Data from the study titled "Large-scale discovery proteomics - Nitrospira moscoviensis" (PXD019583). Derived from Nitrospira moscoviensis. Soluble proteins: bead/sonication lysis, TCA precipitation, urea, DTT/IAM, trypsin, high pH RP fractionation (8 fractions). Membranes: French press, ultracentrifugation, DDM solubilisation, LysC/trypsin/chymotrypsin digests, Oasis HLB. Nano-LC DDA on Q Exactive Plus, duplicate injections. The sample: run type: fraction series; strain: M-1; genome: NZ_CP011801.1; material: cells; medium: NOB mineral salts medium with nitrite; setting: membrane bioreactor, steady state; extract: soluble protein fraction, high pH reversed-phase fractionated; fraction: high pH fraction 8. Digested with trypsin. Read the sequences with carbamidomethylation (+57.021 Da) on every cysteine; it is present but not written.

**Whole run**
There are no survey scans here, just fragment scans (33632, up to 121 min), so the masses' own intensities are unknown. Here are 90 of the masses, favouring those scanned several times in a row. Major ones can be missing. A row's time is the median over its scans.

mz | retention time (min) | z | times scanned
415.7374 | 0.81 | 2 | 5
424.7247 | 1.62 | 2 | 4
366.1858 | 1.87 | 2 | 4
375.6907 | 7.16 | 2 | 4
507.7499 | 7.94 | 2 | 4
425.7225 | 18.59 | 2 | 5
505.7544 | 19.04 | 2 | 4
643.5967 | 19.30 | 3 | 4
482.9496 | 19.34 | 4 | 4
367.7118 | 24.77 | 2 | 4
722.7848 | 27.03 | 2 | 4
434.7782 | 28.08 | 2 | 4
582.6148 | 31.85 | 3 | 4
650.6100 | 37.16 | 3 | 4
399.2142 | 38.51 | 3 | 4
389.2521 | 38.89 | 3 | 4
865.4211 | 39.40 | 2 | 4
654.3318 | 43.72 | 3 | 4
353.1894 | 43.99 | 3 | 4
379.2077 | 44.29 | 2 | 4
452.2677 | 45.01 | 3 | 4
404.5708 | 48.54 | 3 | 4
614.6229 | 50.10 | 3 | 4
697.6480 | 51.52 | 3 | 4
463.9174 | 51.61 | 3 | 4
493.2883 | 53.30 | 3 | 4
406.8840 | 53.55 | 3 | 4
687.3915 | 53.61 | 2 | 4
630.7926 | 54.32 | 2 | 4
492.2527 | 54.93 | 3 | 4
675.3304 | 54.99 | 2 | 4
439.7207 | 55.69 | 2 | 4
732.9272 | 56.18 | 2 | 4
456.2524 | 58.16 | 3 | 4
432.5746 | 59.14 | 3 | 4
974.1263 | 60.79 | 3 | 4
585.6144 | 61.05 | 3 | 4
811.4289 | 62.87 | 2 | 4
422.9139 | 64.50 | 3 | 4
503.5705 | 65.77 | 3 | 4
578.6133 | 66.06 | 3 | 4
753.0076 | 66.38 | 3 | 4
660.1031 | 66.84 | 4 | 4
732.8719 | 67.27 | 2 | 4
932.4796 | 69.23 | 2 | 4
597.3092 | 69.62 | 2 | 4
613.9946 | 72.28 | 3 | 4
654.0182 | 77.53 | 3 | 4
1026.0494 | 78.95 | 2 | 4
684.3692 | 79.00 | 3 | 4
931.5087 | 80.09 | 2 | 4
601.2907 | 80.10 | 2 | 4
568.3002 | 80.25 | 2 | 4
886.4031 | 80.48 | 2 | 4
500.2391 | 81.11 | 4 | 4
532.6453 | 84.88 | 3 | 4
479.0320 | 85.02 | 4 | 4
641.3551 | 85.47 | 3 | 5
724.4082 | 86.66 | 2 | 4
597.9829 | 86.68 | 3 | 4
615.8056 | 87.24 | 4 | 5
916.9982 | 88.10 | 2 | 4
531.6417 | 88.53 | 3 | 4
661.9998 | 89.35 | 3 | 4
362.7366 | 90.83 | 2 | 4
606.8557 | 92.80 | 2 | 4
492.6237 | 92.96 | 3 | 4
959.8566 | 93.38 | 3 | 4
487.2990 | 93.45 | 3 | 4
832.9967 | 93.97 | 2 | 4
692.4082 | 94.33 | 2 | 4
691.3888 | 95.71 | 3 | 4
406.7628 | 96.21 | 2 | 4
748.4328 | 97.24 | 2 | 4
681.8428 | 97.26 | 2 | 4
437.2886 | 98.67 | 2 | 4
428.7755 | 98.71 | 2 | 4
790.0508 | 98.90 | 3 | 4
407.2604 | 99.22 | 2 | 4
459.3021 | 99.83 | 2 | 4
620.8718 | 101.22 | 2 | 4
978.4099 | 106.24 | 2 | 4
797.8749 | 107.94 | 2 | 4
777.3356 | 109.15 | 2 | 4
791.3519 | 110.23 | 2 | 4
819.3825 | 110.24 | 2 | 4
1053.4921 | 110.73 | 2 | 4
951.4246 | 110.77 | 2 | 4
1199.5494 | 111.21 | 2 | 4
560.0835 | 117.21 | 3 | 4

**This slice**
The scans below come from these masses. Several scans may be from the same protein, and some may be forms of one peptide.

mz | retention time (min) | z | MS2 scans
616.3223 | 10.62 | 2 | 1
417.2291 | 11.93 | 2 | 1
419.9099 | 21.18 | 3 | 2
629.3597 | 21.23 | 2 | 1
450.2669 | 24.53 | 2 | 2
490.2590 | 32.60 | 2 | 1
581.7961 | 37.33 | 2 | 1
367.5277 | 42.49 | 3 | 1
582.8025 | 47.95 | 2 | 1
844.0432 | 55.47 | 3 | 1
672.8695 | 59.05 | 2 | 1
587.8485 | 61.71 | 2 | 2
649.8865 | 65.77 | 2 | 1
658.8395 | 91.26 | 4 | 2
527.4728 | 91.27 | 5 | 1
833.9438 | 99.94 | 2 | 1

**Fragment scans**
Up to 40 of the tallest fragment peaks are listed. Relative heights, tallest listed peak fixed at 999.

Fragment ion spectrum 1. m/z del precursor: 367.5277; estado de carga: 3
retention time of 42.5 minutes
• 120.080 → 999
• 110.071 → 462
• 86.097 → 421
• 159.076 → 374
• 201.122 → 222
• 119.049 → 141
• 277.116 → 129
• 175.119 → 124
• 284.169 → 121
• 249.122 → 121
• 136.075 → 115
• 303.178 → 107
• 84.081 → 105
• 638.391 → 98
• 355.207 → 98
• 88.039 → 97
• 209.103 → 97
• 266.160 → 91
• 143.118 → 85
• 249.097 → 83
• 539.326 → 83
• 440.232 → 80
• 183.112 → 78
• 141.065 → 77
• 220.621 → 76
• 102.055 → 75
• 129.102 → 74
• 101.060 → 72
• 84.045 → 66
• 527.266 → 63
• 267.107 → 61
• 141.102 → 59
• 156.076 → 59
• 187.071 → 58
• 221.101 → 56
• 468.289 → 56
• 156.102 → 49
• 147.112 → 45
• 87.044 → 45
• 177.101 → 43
Peptide candidates:
* DAFEVALAHK [secure, 99%]
Ions assigned: 120.08: imm(F), 110.07: imm(H), 86.10: imm(L/I), 159.08: a2, 277.12: FE internal, 284.17: y2, 249.12: FE-28 internal, 84.08: imm(K-17), 638.39: y6, 355.21: y3, 88.04: a1, 209.10: AH internal, 266.16: y2-18, 539.33: y5, 102.06: imm(E), 129.10: y1-18, 84.05: imm(E-18), 187.07: b2, 468.29: y4, 147.11: y1

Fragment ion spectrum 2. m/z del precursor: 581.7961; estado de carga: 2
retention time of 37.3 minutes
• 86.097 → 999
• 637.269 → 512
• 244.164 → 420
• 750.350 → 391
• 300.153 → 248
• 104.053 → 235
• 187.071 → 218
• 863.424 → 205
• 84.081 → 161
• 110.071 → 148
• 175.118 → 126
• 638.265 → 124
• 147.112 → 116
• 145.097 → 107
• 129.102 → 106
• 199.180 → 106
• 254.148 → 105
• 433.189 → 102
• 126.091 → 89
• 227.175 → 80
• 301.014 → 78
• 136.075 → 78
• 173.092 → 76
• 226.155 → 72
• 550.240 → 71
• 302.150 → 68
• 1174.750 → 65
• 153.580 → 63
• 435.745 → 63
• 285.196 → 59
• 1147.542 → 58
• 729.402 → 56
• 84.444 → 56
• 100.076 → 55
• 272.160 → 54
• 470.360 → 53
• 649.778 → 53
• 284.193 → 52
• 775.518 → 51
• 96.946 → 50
Peptide candidates:
* EGILLSTCNR [secure, 99%]
Ions assigned: 86.10: imm(L/I), 637.27: y5, 750.35: y6, 300.15: b3, 187.07: b2, 863.42: y7, 175.12: y1, 199.18: IL-28 internal, 227.18: IL internal, 550.24: y4, 272.16: a3, 284.19: GIL internal

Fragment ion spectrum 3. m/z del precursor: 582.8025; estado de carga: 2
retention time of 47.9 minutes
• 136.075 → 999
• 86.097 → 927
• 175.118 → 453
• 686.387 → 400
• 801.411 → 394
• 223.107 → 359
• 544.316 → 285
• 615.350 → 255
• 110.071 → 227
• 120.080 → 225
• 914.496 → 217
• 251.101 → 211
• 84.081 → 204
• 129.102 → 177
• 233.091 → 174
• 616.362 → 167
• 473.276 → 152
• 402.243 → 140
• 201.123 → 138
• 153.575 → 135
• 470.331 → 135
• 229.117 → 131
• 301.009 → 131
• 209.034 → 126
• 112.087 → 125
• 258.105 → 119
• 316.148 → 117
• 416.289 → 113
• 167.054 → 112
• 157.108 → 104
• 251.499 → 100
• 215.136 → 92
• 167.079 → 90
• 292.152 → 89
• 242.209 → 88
Peptide candidates:
* YSLDAAAAAGVR [secure, 99%]
Ions assigned: 136.08: imm(Y), 86.10: imm(L/I), 175.12: y1, 686.39: y8, 801.41: y9, 223.11: a2, 544.32: y6, 615.35: y7, 914.50: y10, 251.10: b2, 233.09: b2-18, 473.28: y5, 402.24: y4, 201.12: SL internal, 229.12: LD internal, 112.09: imm(R-17), 258.11: DAA internal, 316.15: SLD internal, 157.11: y1-18

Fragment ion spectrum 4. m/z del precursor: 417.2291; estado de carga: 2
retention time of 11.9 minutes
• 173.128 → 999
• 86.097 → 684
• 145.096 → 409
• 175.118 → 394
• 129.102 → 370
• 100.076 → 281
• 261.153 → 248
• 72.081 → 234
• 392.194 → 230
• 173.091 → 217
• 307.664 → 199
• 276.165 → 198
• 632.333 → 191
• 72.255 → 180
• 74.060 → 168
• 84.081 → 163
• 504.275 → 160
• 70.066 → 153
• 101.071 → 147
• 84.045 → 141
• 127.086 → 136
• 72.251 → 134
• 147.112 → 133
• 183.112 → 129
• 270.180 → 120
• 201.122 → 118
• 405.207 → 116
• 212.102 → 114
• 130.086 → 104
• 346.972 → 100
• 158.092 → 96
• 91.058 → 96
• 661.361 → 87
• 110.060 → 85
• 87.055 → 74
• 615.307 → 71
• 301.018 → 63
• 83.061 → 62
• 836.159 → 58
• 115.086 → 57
Peptide candidates:
* ATGVIMNK [probable, 85%]
Ions assigned: 86.10: imm(L/I), 145.10: a2, 129.10: y1-18, 261.15: y2, 72.08: imm(V), 392.19: y3, 173.09: b2, 74.06: imm(T), 84.08: imm(K-17), 147.11: y1, 270.18: GVI internal, 212.10: b3-18, 130.09: y1-17, 661.36: y6, 87.06: imm(N)

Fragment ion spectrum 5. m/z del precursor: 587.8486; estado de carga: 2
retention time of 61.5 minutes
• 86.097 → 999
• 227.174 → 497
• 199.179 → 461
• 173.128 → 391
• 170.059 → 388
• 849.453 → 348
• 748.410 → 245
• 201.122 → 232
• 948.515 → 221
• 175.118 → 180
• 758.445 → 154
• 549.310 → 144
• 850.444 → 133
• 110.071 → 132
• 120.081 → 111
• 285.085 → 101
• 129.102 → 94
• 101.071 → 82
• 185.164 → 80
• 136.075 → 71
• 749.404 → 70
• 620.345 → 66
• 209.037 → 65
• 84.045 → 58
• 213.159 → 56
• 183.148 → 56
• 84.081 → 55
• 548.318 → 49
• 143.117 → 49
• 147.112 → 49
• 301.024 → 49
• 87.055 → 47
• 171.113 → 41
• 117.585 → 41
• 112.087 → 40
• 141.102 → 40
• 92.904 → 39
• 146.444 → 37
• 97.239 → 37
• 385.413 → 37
Peptide candidates:
* ILVTGAAGFIGR [secure, 99%]
Ions assigned: 86.10: imm(L/I), 227.17: b2, 199.18: a2, 173.13: VT-28 internal, 849.45: y9, 748.41: y8, 201.12: VT internal, 948.52: y10, 175.12: y1, 549.31: y5, 120.08: imm(F), 185.16: LV-28 internal, 620.35: y6, 213.16: LV internal, 143.12: IG-28 internal, 171.11: IG internal, 112.09: imm(R-17)

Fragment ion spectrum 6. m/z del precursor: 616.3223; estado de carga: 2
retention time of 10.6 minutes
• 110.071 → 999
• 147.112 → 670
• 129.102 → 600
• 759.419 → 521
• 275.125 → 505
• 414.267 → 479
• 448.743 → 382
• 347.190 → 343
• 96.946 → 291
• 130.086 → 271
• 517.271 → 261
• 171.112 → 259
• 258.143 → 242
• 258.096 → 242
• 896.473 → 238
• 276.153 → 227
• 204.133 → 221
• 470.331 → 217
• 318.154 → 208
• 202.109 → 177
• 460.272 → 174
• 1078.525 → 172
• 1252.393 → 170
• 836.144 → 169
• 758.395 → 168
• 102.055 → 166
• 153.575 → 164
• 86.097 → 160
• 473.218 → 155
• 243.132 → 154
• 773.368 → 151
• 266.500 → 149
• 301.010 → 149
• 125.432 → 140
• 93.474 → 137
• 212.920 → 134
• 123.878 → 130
Peptide candidates:
* TPHHAVELAEK [secure, 99%]
Ions assigned: 110.07: imm(H), 147.11: y1, 129.10: y1-18, 759.42: y7, 275.13: HH internal, 448.74: y8^2+, 347.19: y3, 130.09: y1-17, 517.27: y9^2+, 171.11: a2, 258.14: y2-18, 896.47: y8, 276.15: y2, 318.15: b3-18, 460.27: y4, 102.06: imm(E), 86.10: imm(L/I), 473.22: b4, 243.13: EL internal

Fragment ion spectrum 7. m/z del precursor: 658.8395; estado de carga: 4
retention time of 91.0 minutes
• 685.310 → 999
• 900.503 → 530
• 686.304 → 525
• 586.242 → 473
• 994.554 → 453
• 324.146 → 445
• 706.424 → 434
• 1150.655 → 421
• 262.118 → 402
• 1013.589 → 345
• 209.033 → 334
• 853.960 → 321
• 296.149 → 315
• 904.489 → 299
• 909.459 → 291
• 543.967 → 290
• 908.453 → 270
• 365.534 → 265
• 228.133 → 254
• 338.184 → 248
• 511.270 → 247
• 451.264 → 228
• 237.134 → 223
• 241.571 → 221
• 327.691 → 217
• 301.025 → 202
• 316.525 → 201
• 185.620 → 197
Peptide candidates:
* HWFDVVQDQDLVHLGHAALLYR [probable, 90%]
Ions assigned: 685.31: b5, 900.50: y8, 586.24: b4, 324.15: b2, 706.42: y6, 1150.66: y10, 1013.59: y9, 296.15: a2, 228.13: VQ internal, 338.18: y2, 451.26: y3, 237.13: VH internal

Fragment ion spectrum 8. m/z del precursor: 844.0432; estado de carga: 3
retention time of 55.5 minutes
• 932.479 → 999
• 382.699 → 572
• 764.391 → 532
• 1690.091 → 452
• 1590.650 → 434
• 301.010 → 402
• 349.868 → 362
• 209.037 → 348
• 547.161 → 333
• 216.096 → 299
Peptide candidates:
* VFGETTDGCVDESQAPAPQSAYAK picked at isotope +2 [uncertain, 60%]
Ions assigned: 932.48: y9, 382.70: y7^2+, 764.39: y7, 216.10: SQ internal

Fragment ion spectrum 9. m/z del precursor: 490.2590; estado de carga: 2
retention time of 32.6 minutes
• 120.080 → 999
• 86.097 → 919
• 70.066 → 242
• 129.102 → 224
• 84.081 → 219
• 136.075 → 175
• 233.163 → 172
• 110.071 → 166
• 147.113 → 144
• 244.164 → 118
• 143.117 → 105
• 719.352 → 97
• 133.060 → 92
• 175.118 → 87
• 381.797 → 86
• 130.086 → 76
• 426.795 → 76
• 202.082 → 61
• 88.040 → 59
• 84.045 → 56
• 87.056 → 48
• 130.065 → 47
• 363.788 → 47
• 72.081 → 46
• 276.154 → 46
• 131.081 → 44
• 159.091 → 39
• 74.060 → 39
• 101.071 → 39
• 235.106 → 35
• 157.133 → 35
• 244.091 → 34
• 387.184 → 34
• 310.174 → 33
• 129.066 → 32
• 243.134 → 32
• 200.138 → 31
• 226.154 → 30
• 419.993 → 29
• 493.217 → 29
Peptide candidates:
* IFSNLEEK [outside chance, 30%]
Ions assigned: 120.08: imm(F), 86.10: imm(L/I), 129.10: y1-18, 84.08: imm(K-17), 233.16: a2, 147.11: y1, 719.35: y6, 130.09: y1-17, 202.08: SN internal, 84.05: imm(E-18), 87.06: imm(N), 276.15: y2, 235.11: FS internal, 387.18: y3-18, 243.13: LE internal

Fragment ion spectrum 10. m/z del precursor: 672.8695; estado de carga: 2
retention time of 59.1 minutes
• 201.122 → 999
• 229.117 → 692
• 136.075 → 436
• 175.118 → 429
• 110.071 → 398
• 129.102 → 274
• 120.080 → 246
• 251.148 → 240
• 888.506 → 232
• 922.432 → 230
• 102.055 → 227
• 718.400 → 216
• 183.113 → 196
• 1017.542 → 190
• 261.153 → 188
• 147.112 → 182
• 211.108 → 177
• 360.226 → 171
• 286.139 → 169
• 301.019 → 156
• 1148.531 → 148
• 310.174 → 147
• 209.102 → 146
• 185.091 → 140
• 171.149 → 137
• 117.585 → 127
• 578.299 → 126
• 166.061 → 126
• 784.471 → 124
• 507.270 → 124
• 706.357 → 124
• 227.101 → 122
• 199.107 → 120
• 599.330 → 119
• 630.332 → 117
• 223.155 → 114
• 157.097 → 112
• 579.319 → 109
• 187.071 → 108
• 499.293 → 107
Peptide candidates:
* EVVEGLASSIVNK [secure, 99%]
Ions assigned: 201.12: a2, 229.12: b2, 129.10: y1-18, 888.51: y9, 102.06: a1, 718.40: y7, 1017.54: y10, 261.15: y2, 147.11: y1, 211.11: b2-18, 360.23: y3, 286.14: VEG internal, 310.17: b3-18, 599.33: y12-18^2+, 630.33: y6-17, 187.07: EG internal

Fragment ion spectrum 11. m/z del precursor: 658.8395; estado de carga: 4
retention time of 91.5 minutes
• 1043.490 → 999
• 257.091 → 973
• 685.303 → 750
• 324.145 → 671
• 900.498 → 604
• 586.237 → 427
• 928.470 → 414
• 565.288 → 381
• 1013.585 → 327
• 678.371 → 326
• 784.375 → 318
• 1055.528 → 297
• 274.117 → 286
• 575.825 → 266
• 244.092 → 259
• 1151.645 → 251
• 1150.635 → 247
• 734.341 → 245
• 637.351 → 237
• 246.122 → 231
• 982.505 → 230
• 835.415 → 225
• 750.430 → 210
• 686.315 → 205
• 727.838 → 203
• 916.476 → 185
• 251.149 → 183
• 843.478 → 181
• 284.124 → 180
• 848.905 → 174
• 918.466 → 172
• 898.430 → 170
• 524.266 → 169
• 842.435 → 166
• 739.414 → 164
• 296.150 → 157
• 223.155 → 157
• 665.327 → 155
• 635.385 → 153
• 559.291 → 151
Same precursor as scan 7 and at about the same time. The peaks in common include that scan's b2, b4, b5, y8, y9 and y10.
Peptide candidates:
* HWFDVVQDQDLVHLGHAALLYR [probable, 90%]
Ions assigned: 685.30: b5, 324.15: b2, 900.50: y8, 586.24: b4, 1013.59: y9, 784.38: b6, 575.83: y10^2+, 1151.65: y10 13C, 1150.64: y10, 916.48: y16-17^2+, 843.48: y7, 739.41: y13^2+, 296.15: a2, 635.39: y5

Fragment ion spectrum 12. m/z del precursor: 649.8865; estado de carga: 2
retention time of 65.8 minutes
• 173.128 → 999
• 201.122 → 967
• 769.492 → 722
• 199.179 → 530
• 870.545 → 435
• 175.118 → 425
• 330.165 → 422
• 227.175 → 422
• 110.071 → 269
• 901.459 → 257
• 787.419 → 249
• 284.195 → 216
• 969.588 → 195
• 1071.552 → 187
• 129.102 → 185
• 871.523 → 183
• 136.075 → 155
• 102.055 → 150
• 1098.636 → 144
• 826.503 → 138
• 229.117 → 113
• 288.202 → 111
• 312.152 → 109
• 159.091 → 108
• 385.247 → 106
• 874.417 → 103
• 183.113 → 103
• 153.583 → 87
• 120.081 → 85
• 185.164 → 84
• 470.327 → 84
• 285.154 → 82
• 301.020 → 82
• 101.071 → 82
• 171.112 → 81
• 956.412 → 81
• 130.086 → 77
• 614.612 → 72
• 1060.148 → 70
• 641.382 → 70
Peptide candidates:
* SLEVTPTIVALR [secure, 99%]
Ions assigned: 173.13: a2, 201.12: b2, 769.49: y7, 870.55: y8, 175.12: y1, 330.17: b3, 284.20: IVA internal, 102.06: imm(E), 1098.64: y10, 229.12: EV internal, 288.20: y2, 312.15: b3-18, 385.25: y7^2+, 183.11: b2-18, 171.11: VA internal

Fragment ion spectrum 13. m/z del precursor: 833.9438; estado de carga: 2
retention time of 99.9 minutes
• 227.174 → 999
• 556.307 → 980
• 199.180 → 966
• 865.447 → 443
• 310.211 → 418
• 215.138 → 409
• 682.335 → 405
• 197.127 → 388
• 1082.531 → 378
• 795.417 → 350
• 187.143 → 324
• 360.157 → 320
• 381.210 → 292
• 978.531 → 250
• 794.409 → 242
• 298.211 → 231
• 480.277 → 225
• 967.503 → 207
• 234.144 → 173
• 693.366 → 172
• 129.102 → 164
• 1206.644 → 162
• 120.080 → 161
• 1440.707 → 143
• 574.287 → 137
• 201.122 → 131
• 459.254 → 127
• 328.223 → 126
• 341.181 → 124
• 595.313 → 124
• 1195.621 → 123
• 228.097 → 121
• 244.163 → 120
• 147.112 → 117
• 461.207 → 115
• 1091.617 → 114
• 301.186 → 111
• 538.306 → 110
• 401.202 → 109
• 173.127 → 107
Peptide candidates:
* LLASSIDTAISDVFSK [secure, 99%]
Ions assigned: 227.17: b2, 199.18: a2, 682.34: y6, 1082.53: y10, 795.42: y7, 381.21: y3, 298.21: b3, 480.28: y4, 967.50: y9, 234.14: y2, 129.10: y1-18, 120.08: imm(F), 1440.71: y14, 201.12: SI internal, 1195.62: y11, 147.11: y1, 401.20: IDTA internal, 173.13: SI-28 internal

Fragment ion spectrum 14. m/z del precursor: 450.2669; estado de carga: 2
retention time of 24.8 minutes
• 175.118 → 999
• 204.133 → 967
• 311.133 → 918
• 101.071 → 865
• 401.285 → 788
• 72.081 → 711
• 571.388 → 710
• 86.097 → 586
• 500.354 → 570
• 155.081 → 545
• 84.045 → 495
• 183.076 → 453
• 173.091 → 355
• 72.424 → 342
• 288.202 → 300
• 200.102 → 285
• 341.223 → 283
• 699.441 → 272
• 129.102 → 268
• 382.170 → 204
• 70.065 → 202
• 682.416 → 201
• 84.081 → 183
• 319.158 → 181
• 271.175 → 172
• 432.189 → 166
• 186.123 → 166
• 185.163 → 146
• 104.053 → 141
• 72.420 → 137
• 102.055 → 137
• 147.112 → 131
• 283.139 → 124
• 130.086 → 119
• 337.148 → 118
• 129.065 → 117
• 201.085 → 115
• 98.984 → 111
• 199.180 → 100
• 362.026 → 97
Peptide candidates:
* EAQAVLIR [secure, 99%]
Ions assigned: 175.12: y1, 311.13: b3-18, 101.07: imm(Q), 401.29: y3, 72.08: imm(V), 571.39: y5, 86.10: imm(L/I), 500.35: y4, 84.05: imm(E-18), 183.08: b2-18, 173.09: a2, 288.20: y2, 200.10: AQ internal, 699.44: y6, 382.17: b4-18, 682.42: y6-17, 271.18: y2-17, 102.06: a1, 201.09: b2

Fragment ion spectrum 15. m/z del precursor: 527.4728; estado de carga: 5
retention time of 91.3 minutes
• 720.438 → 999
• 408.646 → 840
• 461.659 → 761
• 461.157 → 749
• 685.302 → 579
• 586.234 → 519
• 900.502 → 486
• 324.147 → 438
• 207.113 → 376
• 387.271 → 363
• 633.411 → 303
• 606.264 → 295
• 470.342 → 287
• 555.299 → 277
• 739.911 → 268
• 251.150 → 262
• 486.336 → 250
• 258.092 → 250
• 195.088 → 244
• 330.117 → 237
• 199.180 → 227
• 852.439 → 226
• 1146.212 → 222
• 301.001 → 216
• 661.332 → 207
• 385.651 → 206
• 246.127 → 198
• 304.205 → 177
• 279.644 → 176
Peptide candidates:
* HWFDVVQDQDLVHLGHAALLYR picked at isotope +1 [uncertain, 60%]
Ions assigned: 685.30: b5, 586.23: b4, 900.50: y8, 324.15: b2, 852.44: y15-17^2+

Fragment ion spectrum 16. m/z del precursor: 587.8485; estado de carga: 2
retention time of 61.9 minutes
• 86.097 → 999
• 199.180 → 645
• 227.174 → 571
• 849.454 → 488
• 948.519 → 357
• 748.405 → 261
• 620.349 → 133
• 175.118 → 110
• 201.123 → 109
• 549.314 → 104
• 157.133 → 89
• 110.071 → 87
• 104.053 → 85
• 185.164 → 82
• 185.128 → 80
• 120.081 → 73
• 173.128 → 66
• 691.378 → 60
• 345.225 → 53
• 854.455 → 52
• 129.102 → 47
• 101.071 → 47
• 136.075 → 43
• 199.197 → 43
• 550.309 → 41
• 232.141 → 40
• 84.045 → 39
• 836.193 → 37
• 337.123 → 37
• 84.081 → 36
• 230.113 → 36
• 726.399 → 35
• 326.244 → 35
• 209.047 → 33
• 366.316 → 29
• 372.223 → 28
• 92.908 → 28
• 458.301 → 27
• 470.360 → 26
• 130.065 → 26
Same precursor as scan 5 and at about the same time. Recurring here: scan 5's b2, y1, y5, y6, y8, y9 and y10.
Peptide candidates:
* ILVTGAAGFIGR [secure, 99%]
Ions assigned: 86.10: imm(L/I), 199.18: a2, 227.17: b2, 849.45: y9, 948.52: y10, 748.41: y8, 620.35: y6, 175.12: y1, 201.12: VT internal, 549.31: y5, 120.08: imm(F), 173.13: VT-28 internal, 691.38: y7, 345.23: y3, 232.14: y2, 230.11: TGA internal, 326.24: b3

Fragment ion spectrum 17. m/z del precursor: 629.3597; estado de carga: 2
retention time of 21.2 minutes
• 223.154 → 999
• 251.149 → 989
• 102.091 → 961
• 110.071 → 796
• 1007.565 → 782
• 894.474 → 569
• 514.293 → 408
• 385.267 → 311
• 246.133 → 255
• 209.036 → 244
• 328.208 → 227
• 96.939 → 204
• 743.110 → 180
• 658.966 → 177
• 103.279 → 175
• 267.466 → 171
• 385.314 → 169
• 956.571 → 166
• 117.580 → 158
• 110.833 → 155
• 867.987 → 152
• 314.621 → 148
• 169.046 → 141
Peptide candidates:
* HLIAQGVQHVR [uncertain, 60%]
Ions assigned: 223.15: a2, 251.15: b2, 110.07: imm(H), 1007.57: y9, 894.47: y8

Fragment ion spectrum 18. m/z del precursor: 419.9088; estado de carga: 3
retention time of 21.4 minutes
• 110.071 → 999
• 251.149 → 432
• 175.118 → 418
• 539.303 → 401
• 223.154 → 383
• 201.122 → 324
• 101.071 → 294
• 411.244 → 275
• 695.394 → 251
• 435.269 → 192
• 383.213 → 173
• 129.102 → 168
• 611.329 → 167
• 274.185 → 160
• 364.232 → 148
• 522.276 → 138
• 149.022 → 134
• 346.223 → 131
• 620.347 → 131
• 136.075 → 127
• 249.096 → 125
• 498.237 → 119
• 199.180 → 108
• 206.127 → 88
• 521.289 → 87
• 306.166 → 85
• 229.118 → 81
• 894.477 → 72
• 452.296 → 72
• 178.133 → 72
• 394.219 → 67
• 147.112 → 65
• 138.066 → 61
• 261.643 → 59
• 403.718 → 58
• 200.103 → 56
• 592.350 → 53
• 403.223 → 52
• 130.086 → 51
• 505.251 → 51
Peptide candidates:
* HLIAQGVQHVR [secure, 99%]
Ions assigned: 110.07: imm(H), 251.15: b2, 175.12: y1, 539.30: y4, 223.15: a2, 101.07: imm(Q), 411.24: y3, 695.39: y6, 435.27: b4, 274.19: y2, 364.23: b3, 522.28: y4-17, 346.22: b3-18, 620.35: b6, 206.13: y3^2+, 521.29: y4-18, 894.48: y8, 394.22: y3-17, 261.64: y4-17^2+, 403.72: y7-17^2+, 200.10: AQ internal, 592.35: a6

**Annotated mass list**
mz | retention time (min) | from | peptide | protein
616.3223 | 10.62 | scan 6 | TPHHAVELAEK | hemA
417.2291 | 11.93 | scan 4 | ATGVIMNK | hemA
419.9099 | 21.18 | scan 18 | HLIAQGVQHVR | hemA
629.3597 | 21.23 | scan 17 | HLIAQGVQHVR (uncertain) | hemA, if the peptide is right
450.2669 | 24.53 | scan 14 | EAQAVLIR | Metallo-beta-lactamase domain-containing protein (A0A0K2GIW5)
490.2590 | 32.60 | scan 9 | IFSNLEEK (only a guess) | hemA, if the peptide is right
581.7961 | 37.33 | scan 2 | EGILLSTCNR | hemA
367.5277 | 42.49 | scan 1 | DAFEVALAHK | hemA
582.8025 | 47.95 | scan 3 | YSLDAAAAAGVR | Putative NAD-dependent epimerase/dehydratase (A0A0K2GFZ6)
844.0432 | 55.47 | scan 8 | VFGETTDGCVDESQAPAPQSAYAK picked at isotope +2 (uncertain) | Putative NAD-dependent epimerase/dehydratase (A0A0K2GFZ6), if the peptide is right
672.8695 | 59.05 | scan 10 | EVVEGLASSIVNK | hemA
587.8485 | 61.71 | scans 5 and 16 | ILVTGAAGFIGR | Putative NAD-dependent epimerase/dehydratase (A0A0K2GFZ6)
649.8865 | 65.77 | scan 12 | SLEVTPTIVALR | hemA
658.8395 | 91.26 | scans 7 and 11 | HWFDVVQDQDLVHLGHAALLYR | Metallo-beta-lactamase domain-containing protein (A0A0K2GIW5)
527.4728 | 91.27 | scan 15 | HWFDVVQDQDLVHLGHAALLYR picked at isotope +1 (uncertain) | Metallo-beta-lactamase domain-containing protein (A0A0K2GIW5), if the peptide is right
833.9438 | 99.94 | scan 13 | LLASSIDTAISDVFSK | Metallo-beta-lactamase domain-containing protein (A0A0K2GIW5)

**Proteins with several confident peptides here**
- Scans 1, 2, 4, 6, 10, 12 and 18: 7 peptides of Glutamyl-tRNA reductase (hemA, A0A0K2GC53). These scans cover residues 43-52, 124-141, 201-211, 216-226, 339-350 and 377-389 of its 460 residues. Scans 9 and 17 may belong here too.
- Scans 3, 5 and 16: 2 peptides of Putative NAD-dependent epimerase/dehydratase (NITMOv2_3486, A0A0K2GFZ6). These scans cover residues 5-16 and 98-109 of its 335 residues. Scan 8 may belong here too.
- Scans 7, 11, 13 and 14: 3 peptides of Metallo-beta-lactamase domain-containing protein (NITMOv2_4524, A0A0K2GIW5). These scans cover residues 52-67, 177-184 and 206-227 of its 542 residues. Scan 15 may belong here too.